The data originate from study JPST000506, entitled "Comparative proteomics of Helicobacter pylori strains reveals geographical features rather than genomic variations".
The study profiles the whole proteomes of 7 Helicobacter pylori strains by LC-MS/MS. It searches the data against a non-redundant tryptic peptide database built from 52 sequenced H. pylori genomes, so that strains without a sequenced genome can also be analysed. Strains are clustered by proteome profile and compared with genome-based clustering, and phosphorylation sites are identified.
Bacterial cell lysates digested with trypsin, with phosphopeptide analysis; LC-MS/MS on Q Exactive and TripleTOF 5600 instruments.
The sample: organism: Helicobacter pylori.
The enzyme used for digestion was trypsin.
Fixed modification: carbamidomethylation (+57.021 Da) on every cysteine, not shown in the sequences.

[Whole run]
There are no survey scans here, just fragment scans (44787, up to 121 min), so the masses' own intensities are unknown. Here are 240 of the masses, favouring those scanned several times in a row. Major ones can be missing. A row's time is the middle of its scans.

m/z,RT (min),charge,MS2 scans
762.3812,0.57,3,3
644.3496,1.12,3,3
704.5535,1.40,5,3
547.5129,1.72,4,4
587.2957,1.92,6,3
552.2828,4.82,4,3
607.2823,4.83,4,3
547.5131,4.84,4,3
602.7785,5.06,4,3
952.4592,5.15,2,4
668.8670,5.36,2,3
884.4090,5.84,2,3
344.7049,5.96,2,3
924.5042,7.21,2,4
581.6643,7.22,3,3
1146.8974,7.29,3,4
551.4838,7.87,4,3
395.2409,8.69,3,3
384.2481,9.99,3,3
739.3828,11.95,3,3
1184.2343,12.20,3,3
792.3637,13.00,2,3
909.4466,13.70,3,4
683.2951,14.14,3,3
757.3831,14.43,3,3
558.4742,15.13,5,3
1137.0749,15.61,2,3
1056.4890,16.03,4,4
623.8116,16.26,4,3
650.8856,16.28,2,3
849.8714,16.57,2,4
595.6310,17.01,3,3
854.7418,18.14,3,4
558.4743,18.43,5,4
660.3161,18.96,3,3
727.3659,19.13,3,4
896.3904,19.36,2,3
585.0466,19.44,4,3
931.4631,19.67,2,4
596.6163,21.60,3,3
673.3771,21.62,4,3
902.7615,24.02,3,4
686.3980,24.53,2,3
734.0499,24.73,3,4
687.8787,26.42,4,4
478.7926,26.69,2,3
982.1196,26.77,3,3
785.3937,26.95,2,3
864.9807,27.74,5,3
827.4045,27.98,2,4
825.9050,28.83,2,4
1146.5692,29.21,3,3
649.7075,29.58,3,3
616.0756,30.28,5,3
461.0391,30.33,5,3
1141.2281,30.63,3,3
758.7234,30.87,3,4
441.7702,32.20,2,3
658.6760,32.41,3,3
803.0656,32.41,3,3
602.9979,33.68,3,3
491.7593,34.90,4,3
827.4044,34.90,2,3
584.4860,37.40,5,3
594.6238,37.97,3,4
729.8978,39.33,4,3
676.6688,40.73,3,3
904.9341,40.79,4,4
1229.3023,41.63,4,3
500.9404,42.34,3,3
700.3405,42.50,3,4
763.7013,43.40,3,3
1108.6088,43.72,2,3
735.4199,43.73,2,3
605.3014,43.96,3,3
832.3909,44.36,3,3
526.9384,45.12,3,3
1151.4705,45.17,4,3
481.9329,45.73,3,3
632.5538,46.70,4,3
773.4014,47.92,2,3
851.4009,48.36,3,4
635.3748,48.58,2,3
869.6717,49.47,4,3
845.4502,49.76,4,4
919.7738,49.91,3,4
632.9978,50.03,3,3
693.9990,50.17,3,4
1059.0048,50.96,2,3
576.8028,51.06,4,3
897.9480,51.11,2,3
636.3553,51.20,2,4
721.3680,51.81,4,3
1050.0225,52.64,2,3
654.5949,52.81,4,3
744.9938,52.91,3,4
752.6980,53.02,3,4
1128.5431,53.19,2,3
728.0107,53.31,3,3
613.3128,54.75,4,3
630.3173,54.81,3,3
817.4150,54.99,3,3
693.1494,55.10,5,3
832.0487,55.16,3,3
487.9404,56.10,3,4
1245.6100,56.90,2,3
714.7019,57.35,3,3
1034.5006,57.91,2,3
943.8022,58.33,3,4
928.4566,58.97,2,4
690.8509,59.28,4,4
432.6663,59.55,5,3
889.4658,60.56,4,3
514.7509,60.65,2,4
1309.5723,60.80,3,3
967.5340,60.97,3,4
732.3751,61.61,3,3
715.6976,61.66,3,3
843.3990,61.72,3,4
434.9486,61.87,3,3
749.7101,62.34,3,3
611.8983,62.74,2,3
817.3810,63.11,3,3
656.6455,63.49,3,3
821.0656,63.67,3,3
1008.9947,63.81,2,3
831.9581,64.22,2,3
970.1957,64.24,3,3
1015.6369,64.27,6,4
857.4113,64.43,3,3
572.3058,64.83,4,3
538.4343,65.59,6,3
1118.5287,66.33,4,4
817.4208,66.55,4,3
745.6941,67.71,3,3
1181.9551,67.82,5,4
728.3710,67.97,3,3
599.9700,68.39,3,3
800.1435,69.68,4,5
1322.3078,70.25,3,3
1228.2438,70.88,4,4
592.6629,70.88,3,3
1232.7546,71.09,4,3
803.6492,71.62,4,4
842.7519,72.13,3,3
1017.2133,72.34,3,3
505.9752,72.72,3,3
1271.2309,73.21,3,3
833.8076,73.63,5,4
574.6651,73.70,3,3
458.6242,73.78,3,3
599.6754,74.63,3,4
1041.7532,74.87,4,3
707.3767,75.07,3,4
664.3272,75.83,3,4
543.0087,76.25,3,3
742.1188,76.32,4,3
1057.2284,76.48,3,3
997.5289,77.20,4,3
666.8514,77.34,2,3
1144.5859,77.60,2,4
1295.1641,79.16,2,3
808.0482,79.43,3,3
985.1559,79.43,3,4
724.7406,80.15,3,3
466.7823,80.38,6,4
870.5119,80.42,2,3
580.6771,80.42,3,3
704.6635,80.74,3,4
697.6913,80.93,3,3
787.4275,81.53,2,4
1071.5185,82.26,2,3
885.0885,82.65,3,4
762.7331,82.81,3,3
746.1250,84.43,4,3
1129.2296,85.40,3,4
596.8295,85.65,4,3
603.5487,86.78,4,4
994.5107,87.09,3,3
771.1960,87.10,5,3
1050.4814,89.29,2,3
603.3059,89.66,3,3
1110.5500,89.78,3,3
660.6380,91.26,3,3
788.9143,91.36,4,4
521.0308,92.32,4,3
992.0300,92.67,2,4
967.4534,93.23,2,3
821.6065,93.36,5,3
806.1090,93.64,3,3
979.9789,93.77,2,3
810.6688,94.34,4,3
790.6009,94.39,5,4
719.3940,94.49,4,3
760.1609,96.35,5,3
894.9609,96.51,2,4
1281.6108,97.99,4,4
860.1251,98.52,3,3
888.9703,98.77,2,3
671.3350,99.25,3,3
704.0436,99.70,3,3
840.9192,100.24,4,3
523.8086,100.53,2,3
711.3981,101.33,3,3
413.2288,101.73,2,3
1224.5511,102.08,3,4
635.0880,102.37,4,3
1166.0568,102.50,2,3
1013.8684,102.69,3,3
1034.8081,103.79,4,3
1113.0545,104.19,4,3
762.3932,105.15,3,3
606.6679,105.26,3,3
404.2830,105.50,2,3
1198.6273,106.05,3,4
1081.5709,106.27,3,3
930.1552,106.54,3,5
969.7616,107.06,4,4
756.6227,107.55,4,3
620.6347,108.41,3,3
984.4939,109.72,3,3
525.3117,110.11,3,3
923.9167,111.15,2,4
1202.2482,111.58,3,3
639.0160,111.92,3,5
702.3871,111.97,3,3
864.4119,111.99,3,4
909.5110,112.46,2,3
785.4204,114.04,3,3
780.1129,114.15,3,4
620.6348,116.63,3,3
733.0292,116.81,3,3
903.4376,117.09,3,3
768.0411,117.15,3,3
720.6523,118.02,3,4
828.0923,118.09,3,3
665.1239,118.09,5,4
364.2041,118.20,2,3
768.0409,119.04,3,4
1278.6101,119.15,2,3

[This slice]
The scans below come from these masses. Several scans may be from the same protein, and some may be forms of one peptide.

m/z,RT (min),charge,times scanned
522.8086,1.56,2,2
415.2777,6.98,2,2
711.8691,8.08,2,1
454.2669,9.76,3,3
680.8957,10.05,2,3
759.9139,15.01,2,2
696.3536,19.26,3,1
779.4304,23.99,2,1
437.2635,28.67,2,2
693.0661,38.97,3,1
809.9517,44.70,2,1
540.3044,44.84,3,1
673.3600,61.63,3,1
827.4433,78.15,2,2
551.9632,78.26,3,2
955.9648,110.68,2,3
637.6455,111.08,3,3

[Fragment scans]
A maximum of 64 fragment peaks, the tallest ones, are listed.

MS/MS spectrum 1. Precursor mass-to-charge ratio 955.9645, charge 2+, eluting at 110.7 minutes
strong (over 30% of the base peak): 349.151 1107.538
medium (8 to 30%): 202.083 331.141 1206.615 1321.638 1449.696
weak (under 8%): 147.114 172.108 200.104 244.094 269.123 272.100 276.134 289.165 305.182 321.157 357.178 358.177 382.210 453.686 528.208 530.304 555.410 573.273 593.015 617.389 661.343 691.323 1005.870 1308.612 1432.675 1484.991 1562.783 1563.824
Sequence: NSFLQDVPYWMLQNR (confident)
Matched peaks:
| m/z | ion |
|---|---|
| 1107.538 | y8 |
| 349.151 | b3 |
| 1206.615 | y9 |
| 1321.638 | y10 |
| 331.141 | b3-H2O |
| 1449.696 | y11 |
| 202.083 | b2 |
| 530.304 | y4 |
| 1562.783 | y12 |
| 1432.675 | y11-NH3 |
| 244.094 | QD internal |
| 661.343 | y5 |
| 691.323 | PYWML internal |
| 289.165 | y2 |
| 357.178 | LQD internal |
| 573.273 | b5-NH3 |
| 321.157 | a3 |

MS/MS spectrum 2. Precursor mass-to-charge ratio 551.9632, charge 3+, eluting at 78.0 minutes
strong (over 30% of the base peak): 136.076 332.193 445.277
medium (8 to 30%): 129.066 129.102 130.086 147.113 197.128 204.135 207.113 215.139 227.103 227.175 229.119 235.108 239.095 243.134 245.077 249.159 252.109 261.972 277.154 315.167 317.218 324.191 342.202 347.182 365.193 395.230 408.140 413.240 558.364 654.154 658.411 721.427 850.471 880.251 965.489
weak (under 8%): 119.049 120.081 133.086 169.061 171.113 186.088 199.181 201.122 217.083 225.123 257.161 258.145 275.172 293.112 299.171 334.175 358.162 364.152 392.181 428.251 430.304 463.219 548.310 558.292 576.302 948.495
Sequence: EIVAYLDEYIIGQK (confident)
Matched peaks:
| m/z | ion |
|---|---|
| 136.076 | immonium Y |
| 445.277 | y4 |
| 332.193 | y3 |
| 215.139 | a2 |
| 147.113 | y1 |
| 558.364 | y5 |
| 324.191 | b3-H2O |
| 129.102 | y1-H2O |
| 249.159 | YL-CO internal |
| 342.202 | b3 |
| 395.230 | b4-H2O |
| 721.427 | y6 |
| 245.077 | DE internal |
| 229.119 | LD internal |
| 207.113 | AY-CO internal |
| 243.134 | b2 |
| 235.108 | AY internal |
| 413.240 | b4 |
| 965.489 | y8 |
| 408.140 | DEY internal |
| 130.086 | y1-NH3 |
| 227.175 | II internal |
| 277.154 | YL internal |
| 850.471 | y7 |
| 315.167 | y3-NH3 |
| 392.181 | YLD internal |
| 199.181 | II-CO internal |
| 576.302 | b5 |
| 299.171 | IGQ internal |
| 463.219 | AYLD internal |
| 548.310 | a5 |
| 334.175 | VAY internal |
| 201.122 | LD-CO internal |
| 171.113 | VA internal |
| 293.112 | EY internal |
| 558.292 | b5-H2O |
| 258.145 | y2-NH3 |
| 186.088 | GQ internal |
| 257.161 | y2-H2O |
| 428.251 | y4-NH3 |
| 217.083 | DE-CO internal |
| 275.172 | y2 |
| 225.123 | b2-H2O |
| 358.162 | LDE internal |

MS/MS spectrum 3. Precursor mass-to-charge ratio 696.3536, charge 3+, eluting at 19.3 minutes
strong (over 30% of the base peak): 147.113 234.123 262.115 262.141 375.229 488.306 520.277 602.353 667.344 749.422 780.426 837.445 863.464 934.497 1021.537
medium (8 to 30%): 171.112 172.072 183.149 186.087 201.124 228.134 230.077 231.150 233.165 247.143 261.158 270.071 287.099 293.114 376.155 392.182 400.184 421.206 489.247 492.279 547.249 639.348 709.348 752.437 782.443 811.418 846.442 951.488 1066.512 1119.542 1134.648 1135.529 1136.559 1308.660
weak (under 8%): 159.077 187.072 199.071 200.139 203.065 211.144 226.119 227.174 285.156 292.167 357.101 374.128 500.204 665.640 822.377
Sequence: KYEVFLGNDSANFNLLDK (confident)
Matched peaks:
| m/z | ion |
|---|---|
| 667.344 | b5 |
| 863.464 | y7 |
| 262.141 | y2 |
| 749.422 | y6 |
| 934.497 | y8 |
| 375.229 | y3 |
| 780.426 | b6 |
| 602.353 | y5 |
| 520.277 | b4 |
| 262.115 | NF internal |
| 837.445 | b7 |
| 147.113 | y1 |
| 1021.537 | y9 |
| 234.123 | NF-CO internal |
| 488.306 | y4 |
| 172.072 | GN internal |
| 421.206 | b3 |
| 233.165 | FL-CO internal |
| 1136.559 | y10 |
| 293.114 | YE internal |
| 247.143 | VF internal |
| 287.099 | GND internal |
| 400.184 | LGND internal |
| 261.158 | FL internal |
| 489.247 | NFNL internal |
| 228.134 | NL internal |
| 639.348 | a5 |
| 1066.512 | b9 |
| 230.077 | ND internal |
| 392.182 | YEV internal |
| 171.112 | LG internal |
| 1119.542 | y10-NH3 |
| 492.279 | a4 |
| 846.442 | y7-NH3 |
| 951.488 | b8 |
| 1135.529 | b10-H2O |
| 186.087 | AN internal |
| 752.437 | a6 |
| 227.174 | LL internal |
| 374.128 | GNDS internal |
| 292.167 | b2 |
| 159.077 | SA internal |
| 203.065 | DS internal |
| 200.139 | NL-CO internal |
| 285.156 | LGN internal |

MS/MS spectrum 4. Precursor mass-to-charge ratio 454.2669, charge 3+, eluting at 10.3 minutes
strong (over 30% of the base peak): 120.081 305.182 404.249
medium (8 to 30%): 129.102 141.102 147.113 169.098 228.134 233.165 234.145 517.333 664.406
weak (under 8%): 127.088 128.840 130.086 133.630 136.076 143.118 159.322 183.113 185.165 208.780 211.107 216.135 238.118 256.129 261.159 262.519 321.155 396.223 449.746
Sequence: LNPASTLFIVASK (tentative); alternatively INPASTLFIVASK (tentative)
Matched peaks for the first candidate:
| m/z | ion |
|---|---|
| 120.081 | immonium F |
| 404.249 | y4 |
| 305.182 | y3 |
| 129.102 | y1-H2O |
| 664.406 | y6 |
| 517.333 | y5 |
| 233.165 | LF-CO internal |
| 147.113 | y1 |
| 234.145 | y2 |
| 141.102 | PA-CO internal |
| 228.134 | b2 |
| 169.098 | PA internal |
| 256.129 | PAS internal |
| 216.135 | y2-H2O |
| 238.118 | PAS-H2O internal |
| 211.107 | b2-NH3 |
| 261.159 | LF internal |
| 396.223 | b4 |
| 130.086 | y1-NH3 |

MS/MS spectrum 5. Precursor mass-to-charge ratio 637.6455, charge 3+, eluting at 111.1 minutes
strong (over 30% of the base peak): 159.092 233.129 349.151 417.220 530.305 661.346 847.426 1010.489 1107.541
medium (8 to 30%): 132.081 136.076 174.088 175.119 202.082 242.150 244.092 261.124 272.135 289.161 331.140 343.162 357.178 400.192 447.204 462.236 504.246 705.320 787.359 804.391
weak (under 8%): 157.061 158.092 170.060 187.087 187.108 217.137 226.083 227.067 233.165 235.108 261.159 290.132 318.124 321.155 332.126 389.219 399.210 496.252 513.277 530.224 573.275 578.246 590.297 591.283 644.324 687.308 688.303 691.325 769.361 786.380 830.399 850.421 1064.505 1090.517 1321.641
Same neutral mass as scan 1, at another charge and at about the same time. Shared peaks include that scan's b2, b3, y2, y4, y5, y8 and y10.
Sequence: NSFLQDVPYWMLQNR (confident)
Matched peaks:
| m/z | ion |
|---|---|
| 159.092 | immonium W |
| 847.426 | y6 |
| 661.346 | y5 |
| 530.305 | y4 |
| 1107.541 | y8 |
| 349.151 | b3 |
| 233.129 | PY-CO internal |
| 1010.489 | y7 |
| 417.220 | y3 |
| 261.124 | PY internal |
| 136.076 | immonium Y |
| 705.320 | b6 |
| 202.082 | b2 |
| 447.204 | PYW internal |
| 357.178 | LQD internal |
| 462.236 | b4 |
| 242.150 | LQ internal |
| 331.140 | b3-H2O |
| 289.161 | y2 |
| 175.119 | y1 |
| 244.092 | QD internal |
| 343.162 | QDV internal |
| 400.192 | y3-NH3 |
| 504.246 | FLQD internal |
| 787.359 | b7-NH3 |
| 804.391 | b7 |
| 174.088 | a2 |
| 272.135 | y2-NH3 |
| 332.126 | b3-NH3 |
| 578.246 | PYWM internal |
| 830.399 | y6-NH3 |
| 233.165 | FL-CO internal |
| 513.277 | y4-NH3 |
| 644.324 | y5-NH3 |
| 399.210 | y3-H2O |
| 290.132 | WM-CO internal |
| 158.092 | y1-NH3 |
| 687.308 | b6-H2O |
| 235.108 | SF internal |
| 318.124 | WM internal |
| 261.159 | FL internal |
| 786.380 | b7-H2O |
| 389.219 | FLQ internal |
| 691.325 | PYWML internal |
| 590.297 | b5 |
| 321.155 | a3 |
| 1090.517 | y8-NH3 |
| 1064.505 | b9 |
| 1321.641 | y10 |

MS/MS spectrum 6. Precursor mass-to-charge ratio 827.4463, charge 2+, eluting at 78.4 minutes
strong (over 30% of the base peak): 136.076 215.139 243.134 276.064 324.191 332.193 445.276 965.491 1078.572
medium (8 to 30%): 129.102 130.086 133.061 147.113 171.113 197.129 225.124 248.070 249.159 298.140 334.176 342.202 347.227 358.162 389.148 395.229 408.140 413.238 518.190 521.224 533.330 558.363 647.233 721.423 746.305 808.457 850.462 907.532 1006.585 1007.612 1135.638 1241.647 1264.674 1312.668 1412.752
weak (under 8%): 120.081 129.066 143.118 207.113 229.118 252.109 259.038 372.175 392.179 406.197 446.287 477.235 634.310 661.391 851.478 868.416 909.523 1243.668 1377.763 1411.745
The same neutral mass as scan 2, at another charge and at about the same time. Shared peaks include scan 2's b4, y1, y3, y4, y5, y6, y7 and y8.
Sequence: EIVAYLDEYIIGQK (fairly confident)
Matched peaks:
| m/z | ion |
|---|---|
| 215.139 | a2 |
| 243.134 | b2 |
| 324.191 | b3-H2O |
| 965.491 | y8 |
| 332.193 | y3 |
| 445.276 | y4 |
| 1078.572 | y9 |
| 136.076 | immonium Y |
| 1241.647 | y10 |
| 342.202 | b3 |
| 1312.668 | y11 |
| 395.229 | b4-H2O |
| 721.423 | y6 |
| 147.113 | y1 |
| 521.224 | YLDE internal |
| 413.238 | b4 |
| 558.363 | y5 |
| 850.462 | y7 |
| 225.124 | b2-H2O |
| 408.140 | DEY internal |
| 129.102 | y1-H2O |
| 334.176 | VAY internal |
| 130.086 | y1-NH3 |
| 358.162 | LDE internal |
| 171.113 | VA internal |
| 229.118 | LD internal |
| 1411.745 | y12 |
| 406.197 | EYI internal |
| 851.478 | y7 isotope |
| 392.179 | YLD internal |
| 446.287 | y4 isotope |
| 143.118 | VA-CO internal |

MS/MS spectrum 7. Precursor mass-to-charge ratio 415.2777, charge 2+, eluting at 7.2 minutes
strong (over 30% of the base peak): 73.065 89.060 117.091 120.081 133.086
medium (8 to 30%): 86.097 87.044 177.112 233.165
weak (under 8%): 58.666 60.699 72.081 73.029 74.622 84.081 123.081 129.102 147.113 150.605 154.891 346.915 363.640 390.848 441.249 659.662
Sequence: unidentified

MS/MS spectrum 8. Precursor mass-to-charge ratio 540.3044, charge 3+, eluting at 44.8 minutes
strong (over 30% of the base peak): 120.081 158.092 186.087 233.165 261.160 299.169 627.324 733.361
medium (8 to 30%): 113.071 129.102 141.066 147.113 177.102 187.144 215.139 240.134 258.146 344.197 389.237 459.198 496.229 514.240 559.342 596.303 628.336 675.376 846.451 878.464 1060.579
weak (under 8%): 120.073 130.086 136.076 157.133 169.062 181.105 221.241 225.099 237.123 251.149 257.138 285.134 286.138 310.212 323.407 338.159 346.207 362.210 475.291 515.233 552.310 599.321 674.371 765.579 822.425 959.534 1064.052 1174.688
Sequence: NAIFITLLHSYAQK (confident)
Matched peaks:
| m/z | ion |
|---|---|
| 120.081 | immonium F |
| 158.092 | a2 |
| 186.087 | b2 |
| 233.165 | IF-CO internal |
| 733.361 | y6 |
| 299.169 | b3 |
| 261.160 | IF internal |
| 1060.579 | y9 |
| 129.102 | y1-H2O |
| 147.113 | y1 |
| 846.451 | y7 |
| 187.144 | IT-CO internal |
| 596.303 | y5 |
| 258.146 | y2-NH3 |
| 215.139 | IT internal |
| 628.336 | b11-H2O++ |
| 344.197 | FIT-H2O internal |
| 459.198 | HSYA internal |
| 362.210 | FIT internal |
| 475.291 | IFIT internal |
| 959.534 | y8 |
| 346.207 | y3 |
| 130.086 | y1-NH3 |
| 225.099 | HS internal |
| 136.076 | immonium Y |
| 251.149 | LH internal |
| 169.062 | b2-NH3 |
Likely co-fragmented peptide: HFASALLGFDGLIEK [z=3] - b2 285.134, y3 389.237, b5 514.240, y5 559.342, b6 627.324, y6 674.371, y8 878.464

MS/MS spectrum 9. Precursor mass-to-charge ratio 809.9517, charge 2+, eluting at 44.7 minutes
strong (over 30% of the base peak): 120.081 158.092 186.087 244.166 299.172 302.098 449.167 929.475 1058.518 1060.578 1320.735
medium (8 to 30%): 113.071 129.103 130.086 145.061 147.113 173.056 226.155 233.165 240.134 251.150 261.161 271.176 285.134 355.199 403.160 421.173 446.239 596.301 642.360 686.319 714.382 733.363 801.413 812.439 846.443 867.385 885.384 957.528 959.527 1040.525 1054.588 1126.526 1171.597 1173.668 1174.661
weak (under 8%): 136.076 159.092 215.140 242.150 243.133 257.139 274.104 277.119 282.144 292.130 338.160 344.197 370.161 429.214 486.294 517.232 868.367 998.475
The same neutral mass as scan 8, in a different charge state and at about the same time. Recurring here: that scan's b2, b3, y1, y5, y6, y7, y8 and y9.
Sequence: NAIFITLLHSYAQK (confident)
Matched peaks:
| m/z | ion |
|---|---|
| 299.172 | b3 |
| 186.087 | b2 |
| 1060.578 | y9 |
| 120.081 | immonium F |
| 158.092 | a2 |
| 1320.735 | y11 |
| 733.363 | y6 |
| 147.113 | y1 |
| 233.165 | IF-CO internal |
| 959.527 | y8 |
| 596.301 | y5 |
| 846.443 | y7 |
| 129.103 | y1-H2O |
| 261.161 | IF internal |
| 446.239 | b4 |
| 1173.668 | y10 |
| 1174.661 | y10 isotope |
| 130.086 | y1-NH3 |
| 251.150 | LH internal |
| 271.176 | a3 |
| 642.360 | b6-H2O |
| 282.144 | b3-NH3 |
| 136.076 | immonium Y |
| 215.140 | IT internal |
| 429.214 | b4-NH3 |
| 159.092 | a2 isotope |

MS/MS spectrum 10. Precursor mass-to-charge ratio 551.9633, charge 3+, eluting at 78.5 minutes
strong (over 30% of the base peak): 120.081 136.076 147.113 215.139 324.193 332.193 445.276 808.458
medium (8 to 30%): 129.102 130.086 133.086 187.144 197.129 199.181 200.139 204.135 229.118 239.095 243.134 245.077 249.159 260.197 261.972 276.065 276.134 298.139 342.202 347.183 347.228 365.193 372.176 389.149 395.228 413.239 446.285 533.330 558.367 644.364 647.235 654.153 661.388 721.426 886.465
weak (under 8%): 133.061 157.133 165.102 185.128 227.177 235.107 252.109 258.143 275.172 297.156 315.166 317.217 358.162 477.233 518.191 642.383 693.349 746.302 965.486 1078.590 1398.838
The same precursor as scan 2. Shared peaks include that scan's b4, y1, y2, y3, y4, y5, y6 and y8.
Sequence: EIVAYLDEYIIGQK (confident)
Matched peaks:
| m/z | ion |
|---|---|
| 136.076 | immonium Y |
| 445.276 | y4 |
| 332.193 | y3 |
| 215.139 | a2 |
| 147.113 | y1 |
| 324.193 | b3-H2O |
| 129.102 | y1-H2O |
| 243.134 | b2 |
| 558.367 | y5 |
| 395.228 | b4-H2O |
| 721.426 | y6 |
| 130.086 | y1-NH3 |
| 446.285 | y4 isotope |
| 342.202 | b3 |
| 413.239 | b4 |
| 965.486 | y8 |
| 358.162 | LDE internal |
| 315.166 | y3-NH3 |
| 275.172 | y2 |
| 258.143 | y2-NH3 |

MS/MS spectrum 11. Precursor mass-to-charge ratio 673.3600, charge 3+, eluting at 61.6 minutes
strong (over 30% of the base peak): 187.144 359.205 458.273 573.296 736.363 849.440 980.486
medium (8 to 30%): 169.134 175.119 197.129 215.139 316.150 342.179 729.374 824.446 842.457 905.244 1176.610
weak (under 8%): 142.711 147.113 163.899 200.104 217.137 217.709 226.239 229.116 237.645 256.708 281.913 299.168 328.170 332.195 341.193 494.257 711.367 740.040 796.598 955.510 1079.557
Sequence: TIAQSVEIPVMLYDVPSR (confident)
Matched peaks:
| m/z | ion |
|---|---|
| 458.273 | y4 |
| 736.363 | y6 |
| 359.205 | y3 |
| 980.486 | y8 |
| 187.144 | a2 |
| 573.296 | y5 |
| 849.440 | y7 |
| 342.179 | y3-NH3 |
| 842.457 | b8 |
| 1176.610 | y10 |
| 197.129 | b2-H2O |
| 729.374 | b7 |
| 824.446 | b8-H2O |
| 215.139 | b2 |
| 175.119 | y1 |
| 316.150 | SVE internal |
| 1079.557 | y9 |
| 711.367 | b7-H2O |
| 328.170 | PVM internal |
| 200.104 | AQ internal |
| 341.193 | y3-H2O |
| 229.116 | VE internal |

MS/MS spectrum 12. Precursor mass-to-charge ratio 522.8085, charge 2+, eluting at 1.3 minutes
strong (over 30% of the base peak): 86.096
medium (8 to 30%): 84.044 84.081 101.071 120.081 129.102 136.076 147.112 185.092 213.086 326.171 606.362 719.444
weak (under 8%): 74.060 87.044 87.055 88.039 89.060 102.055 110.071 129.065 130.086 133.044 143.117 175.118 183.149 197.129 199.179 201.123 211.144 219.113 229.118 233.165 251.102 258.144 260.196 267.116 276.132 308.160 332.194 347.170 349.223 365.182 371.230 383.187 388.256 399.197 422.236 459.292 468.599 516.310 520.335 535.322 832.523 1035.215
Sequence: DPLLFAQLK (confident)
Matched peaks:
| m/z | ion |
|---|---|
| 86.096 | immonium L/I |
| 120.081 | immonium F |
| 84.081 | immonium K-NH3 |
| 185.092 | a2 |
| 606.362 | y5 |
| 101.071 | immonium Q |
| 326.171 | b3 |
| 213.086 | b2 |
| 147.112 | y1 |
| 129.102 | y1-H2O |
| 719.444 | y6 |
| 84.044 | immonium Q-NH3 |
| 183.149 | PL-CO internal |
| 130.086 | y1-NH3 |
| 211.144 | PL internal |
| 459.292 | y4 |
| 260.196 | y2 |
| 347.170 | FAQ internal |
| 88.039 | a1 |
| 388.256 | y3 |
| 832.523 | y7 |
| 332.194 | LFA internal |
| 308.160 | b3-H2O |
| 219.113 | FA internal |
| 371.230 | y3-NH3 |

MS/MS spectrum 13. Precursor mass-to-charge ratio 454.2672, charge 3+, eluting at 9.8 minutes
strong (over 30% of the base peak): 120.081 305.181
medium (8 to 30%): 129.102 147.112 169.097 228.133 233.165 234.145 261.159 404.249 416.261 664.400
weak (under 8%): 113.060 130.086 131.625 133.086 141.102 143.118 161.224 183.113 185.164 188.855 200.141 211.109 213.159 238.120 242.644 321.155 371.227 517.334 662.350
Sequence: LNPASTLFIVASK (tentative); alternatively INPASTLFIVASK (tentative)
Matched peaks for the first candidate:
| m/z | ion |
|---|---|
| 120.081 | immonium F |
| 305.181 | y3 |
| 234.145 | y2 |
| 404.249 | y4 |
| 129.102 | y1-H2O |
| 233.165 | LF-CO internal |
| 664.400 | y6 |
| 147.112 | y1 |
| 169.097 | PA internal |
| 228.133 | b2 |
| 261.159 | LF internal |
| 517.334 | y5 |
| 211.109 | b2-NH3 |
| 130.086 | y1-NH3 |
| 141.102 | PA-CO internal |
| 185.164 | IV-CO internal |
| 213.159 | IV internal |
| 371.227 | IVAS internal |
| 200.141 | a2 |

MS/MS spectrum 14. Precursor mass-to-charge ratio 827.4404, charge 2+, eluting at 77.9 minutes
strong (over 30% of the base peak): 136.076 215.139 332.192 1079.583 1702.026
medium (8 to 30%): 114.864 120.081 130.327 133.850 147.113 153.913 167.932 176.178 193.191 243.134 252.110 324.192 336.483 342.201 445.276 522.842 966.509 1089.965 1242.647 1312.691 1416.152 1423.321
The same neutral mass as scan 2, in a different charge state and at about the same time. Shared peaks include scan 2's b2, b3, y1, y3 and y4.
Sequence: EIVAYLDEYIIGQK (fairly confident)
Matched peaks:
| m/z | ion |
|---|---|
| 215.139 | a2 |
| 136.076 | immonium Y |
| 332.192 | y3 |
| 342.201 | b3 |
| 243.134 | b2 |
| 324.192 | b3-H2O |
| 1312.691 | y11 |
| 445.276 | y4 |
| 147.113 | y1 |

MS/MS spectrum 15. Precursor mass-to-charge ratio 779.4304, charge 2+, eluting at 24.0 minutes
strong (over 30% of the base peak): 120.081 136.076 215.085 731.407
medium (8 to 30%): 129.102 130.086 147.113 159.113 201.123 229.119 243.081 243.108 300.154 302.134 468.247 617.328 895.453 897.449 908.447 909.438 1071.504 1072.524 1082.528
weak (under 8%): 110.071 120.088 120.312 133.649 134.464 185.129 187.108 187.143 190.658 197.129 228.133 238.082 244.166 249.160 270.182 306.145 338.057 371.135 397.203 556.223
Sequence: SVDLAIIDPPYNLK (leaning)
Matched peaks:
| m/z | ion |
|---|---|
| 731.407 | y6 |
| 136.076 | immonium Y |
| 129.102 | y1-H2O |
| 468.247 | b5-H2O |
| 302.134 | b3 |
| 229.119 | DL internal |
| 201.123 | DL-CO internal |
| 159.113 | a2 |
| 130.086 | y1-NH3 |
| 300.154 | DLA internal |
| 617.328 | y5-NH3 |
| 147.113 | y1 |
| 187.108 | b2 |
| 185.129 | LA internal |
| 397.203 | b4-H2O |
| 228.133 | NL internal |

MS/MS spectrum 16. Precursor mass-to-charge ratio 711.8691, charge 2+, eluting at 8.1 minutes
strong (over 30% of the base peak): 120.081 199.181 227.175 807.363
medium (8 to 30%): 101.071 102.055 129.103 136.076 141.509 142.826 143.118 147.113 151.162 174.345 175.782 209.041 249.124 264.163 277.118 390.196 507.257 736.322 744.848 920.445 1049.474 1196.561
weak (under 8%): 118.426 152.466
Sequence: LLFELANDCSLK (confident)
Matched peaks:
| m/z | ion |
|---|---|
| 120.081 | immonium F |
| 199.181 | a2 |
| 227.175 | b2 |
| 807.363 | y7 |
| 920.445 | y8 |
| 277.118 | FE internal |
| 736.322 | y6 |
| 147.113 | y1 |
| 1196.561 | y10 |
| 507.257 | y4 |
| 390.196 | LFE internal |
| 1049.474 | y9 |
| 102.055 | immonium E |
| 129.103 | y1-H2O |
| 249.124 | FE-CO internal |

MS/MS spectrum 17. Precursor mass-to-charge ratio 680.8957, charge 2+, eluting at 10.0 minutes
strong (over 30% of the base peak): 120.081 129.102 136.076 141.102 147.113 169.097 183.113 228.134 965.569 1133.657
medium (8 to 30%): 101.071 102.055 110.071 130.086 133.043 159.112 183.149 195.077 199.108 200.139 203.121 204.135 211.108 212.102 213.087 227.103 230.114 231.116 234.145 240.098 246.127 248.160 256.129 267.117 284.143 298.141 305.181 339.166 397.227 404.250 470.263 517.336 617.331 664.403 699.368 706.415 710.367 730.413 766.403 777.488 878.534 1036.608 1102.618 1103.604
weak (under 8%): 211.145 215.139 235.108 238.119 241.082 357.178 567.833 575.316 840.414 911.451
Sequence: LNPASTLFIVASK (tentative); alternatively INPASTLFIVASK (tentative)
Matched peaks for the first candidate:
| m/z | ion |
|---|---|
| 120.081 | immonium F |
| 169.097 | PA internal |
| 141.102 | PA-CO internal |
| 228.134 | b2 |
| 965.569 | y9 |
| 1133.657 | y11 |
| 129.102 | y1-H2O |
| 147.113 | y1 |
| 211.108 | b2-NH3 |
| 664.403 | y6 |
| 305.181 | y3 |
| 212.102 | NP internal |
| 1036.608 | y10 |
| 200.139 | a2 |
| 404.250 | y4 |
| 256.129 | PAS internal |
| 234.145 | y2 |
| 517.336 | y5 |
| 878.534 | y8 |
| 130.086 | y1-NH3 |
| 777.488 | y7 |
| 617.331 | PASTLF internal |
| 470.263 | PASTL internal |
| 357.178 | PAST internal |
| 215.139 | TL internal |
| 238.119 | PAS-H2O internal |

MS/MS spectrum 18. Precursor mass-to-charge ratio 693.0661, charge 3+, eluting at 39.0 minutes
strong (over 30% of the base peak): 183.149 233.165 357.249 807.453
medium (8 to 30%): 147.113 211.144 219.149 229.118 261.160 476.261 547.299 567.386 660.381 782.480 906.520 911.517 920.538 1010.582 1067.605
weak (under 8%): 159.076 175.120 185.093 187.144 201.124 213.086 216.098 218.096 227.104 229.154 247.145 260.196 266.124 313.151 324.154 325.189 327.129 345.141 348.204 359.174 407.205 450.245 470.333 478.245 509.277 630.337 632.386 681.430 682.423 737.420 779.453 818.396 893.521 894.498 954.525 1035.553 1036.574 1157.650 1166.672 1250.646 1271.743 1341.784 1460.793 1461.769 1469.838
Sequence: LFPLHQALFVETNPIPIK (confident)
Matched peaks:
| m/z | ion |
|---|---|
| 357.249 | y3 |
| 233.165 | a2 |
| 183.149 | PL-CO internal |
| 807.453 | b7 |
| 567.386 | y5 |
| 147.113 | y1 |
| 911.517 | y8 |
| 920.538 | b8 |
| 660.381 | PLHQAL internal |
| 261.160 | b2 |
| 782.480 | y7 |
| 547.299 | PLHQA internal |
| 211.144 | PL internal |
| 1010.582 | y9 |
| 1067.605 | b9 |
| 476.261 | PLHQ internal |
| 219.149 | FV-CO internal |
| 229.118 | VE internal |
| 1157.650 | y10 |
| 348.204 | PLH internal |
| 266.124 | HQ internal |
| 216.098 | TN internal |
| 681.430 | y6 |
| 327.129 | ETN-H2O internal |
| 260.196 | y2 |
| 450.245 | LHQA internal |
| 247.145 | FV internal |
| 201.124 | VE-CO internal |
| 1341.784 | y12 |
| 325.189 | NPI internal |
| 1166.672 | b10 |
| 894.498 | y8-NH3 |
| 345.141 | ETN internal |
| 779.453 | a7 |
| 1469.838 | y13 |
| 313.151 | TNP internal |
| 470.333 | y4 |
| 682.423 | y6 isotope |

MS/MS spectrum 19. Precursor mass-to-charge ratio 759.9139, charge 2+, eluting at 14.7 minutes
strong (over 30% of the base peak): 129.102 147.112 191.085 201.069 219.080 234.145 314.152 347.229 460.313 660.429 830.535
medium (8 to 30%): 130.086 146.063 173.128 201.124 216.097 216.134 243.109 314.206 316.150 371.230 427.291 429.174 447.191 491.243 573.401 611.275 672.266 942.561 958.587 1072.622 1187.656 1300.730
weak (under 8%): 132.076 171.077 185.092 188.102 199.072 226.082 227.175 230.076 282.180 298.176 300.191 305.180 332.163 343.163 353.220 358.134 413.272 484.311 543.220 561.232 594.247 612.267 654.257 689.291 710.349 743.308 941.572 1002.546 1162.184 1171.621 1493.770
Sequence: MSLDNQAVSILISK (confident)
Matched peaks:
| m/z | ion |
|---|---|
| 234.145 | y2 |
| 830.535 | y8 |
| 660.429 | y6 |
| 219.080 | b2 |
| 347.229 | y3 |
| 460.313 | y4 |
| 129.102 | y1-H2O |
| 314.152 | b3-H2O |
| 201.069 | b2-H2O |
| 191.085 | a2 |
| 147.112 | y1 |
| 1187.656 | y11 |
| 173.128 | SL-CO internal |
| 201.124 | SL internal |
| 314.206 | SIL internal |
| 1072.622 | y10 |
| 958.587 | y9 |
| 672.266 | b6-NH3 |
| 216.134 | y2-H2O |
| 429.174 | b4-H2O |
| 447.191 | b4 |
| 130.086 | y1-NH3 |
| 316.150 | SLD internal |
| 371.230 | AVSI internal |
| 243.109 | NQ internal |
| 427.291 | SILI internal |
| 1300.730 | y12 |
| 573.401 | y5 |
| 743.308 | b7-NH3 |
| 227.175 | IL internal |
| 282.180 | VSI-H2O internal |
| 941.572 | y9-NH3 |
| 561.232 | b5 |
| 689.291 | b6 |
| 343.163 | LDN internal |
| 413.272 | VSIL internal |
| 332.163 | b3 |
| 230.076 | DN internal |
| 358.134 | DNQ internal |
| 300.191 | VSI internal |
| 543.220 | b5-H2O |

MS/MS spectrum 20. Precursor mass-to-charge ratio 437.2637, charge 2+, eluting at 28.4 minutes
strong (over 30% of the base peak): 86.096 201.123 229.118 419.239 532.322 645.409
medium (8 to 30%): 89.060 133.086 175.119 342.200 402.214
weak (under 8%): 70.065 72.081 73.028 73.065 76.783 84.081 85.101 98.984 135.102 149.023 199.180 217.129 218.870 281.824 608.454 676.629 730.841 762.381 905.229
Sequence: DLLLPFR (confident)
Matched peaks:
| m/z | ion |
|---|---|
| 86.096 | immonium L/I |
| 201.123 | a2 |
| 419.239 | y3 |
| 229.118 | b2 |
| 645.409 | y5 |
| 532.322 | y4 |
| 175.119 | y1 |
| 342.200 | b3 |
| 402.214 | y3-NH3 |
| 70.065 | immonium P |

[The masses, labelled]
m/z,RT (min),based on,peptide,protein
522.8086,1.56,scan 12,DPLLFAQLK,Motility accessory factor (A0A377RL73)
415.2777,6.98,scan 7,unassigned,-
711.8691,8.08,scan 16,LLFELANDCSLK,pgi
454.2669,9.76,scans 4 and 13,LNPASTLFIVASK (I or L uncertain),pgi
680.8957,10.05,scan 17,LNPASTLFIVASK (I or L uncertain),pgi
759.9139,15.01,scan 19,MSLDNQAVSILISK,hps
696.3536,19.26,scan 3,KYEVFLGNDSANFNLLDK,Motility accessory factor (A0A377RL73)
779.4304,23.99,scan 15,SVDLAIIDPPYNLK (uncertain),"Type IIS restriction enzyme R protein (MBOIIR) (A0A377RYR5), if the peptide is right"
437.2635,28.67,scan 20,DLLLPFR,Diaminohydroxyphosphoribosylaminopyrimidine deaminase / 5-amino-6-(5-phosphoribosylamino)uracil reductase (A0A6F8EFU3)
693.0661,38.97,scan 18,LFPLHQALFVETNPIPIK,a variant or close relative of dapA
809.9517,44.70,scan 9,NAIFITLLHSYAQK,queC
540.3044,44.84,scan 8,NAIFITLLHSYAQK,queC
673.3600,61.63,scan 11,TIAQSVEIPVMLYDVPSR,dapA
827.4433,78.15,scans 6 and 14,EIVAYLDEYIIGQK,hslU
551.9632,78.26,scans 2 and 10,EIVAYLDEYIIGQK,hslU
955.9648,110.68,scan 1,NSFLQDVPYWMLQNR,hps
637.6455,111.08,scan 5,NSFLQDVPYWMLQNR,hps

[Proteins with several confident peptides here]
- Scans 1, 5 and 19: 2 peptides of Superficial protein (hps, Q9ZBD3). These scans cover residues 34-48 and 159-172 of its 192 residues.
- Scans 3 and 12: 2 peptides of Motility accessory factor (NCTC13094_00548, A0A377RL73). These scans cover residues 16-24 and 31-48 of its 628 residues.
- Scans 4, 13, 16 and 17: 2 peptides of Glucose-6-phosphate isomerase (pgi, O25781). These scans cover residues 60-71 and 192-204 of its 545 residues.
- Scans 11 and 18: 2 peptides of 4-hydroxy-tetrahydrodipicolinate synthase (dapA, O25657) or of its close relatives.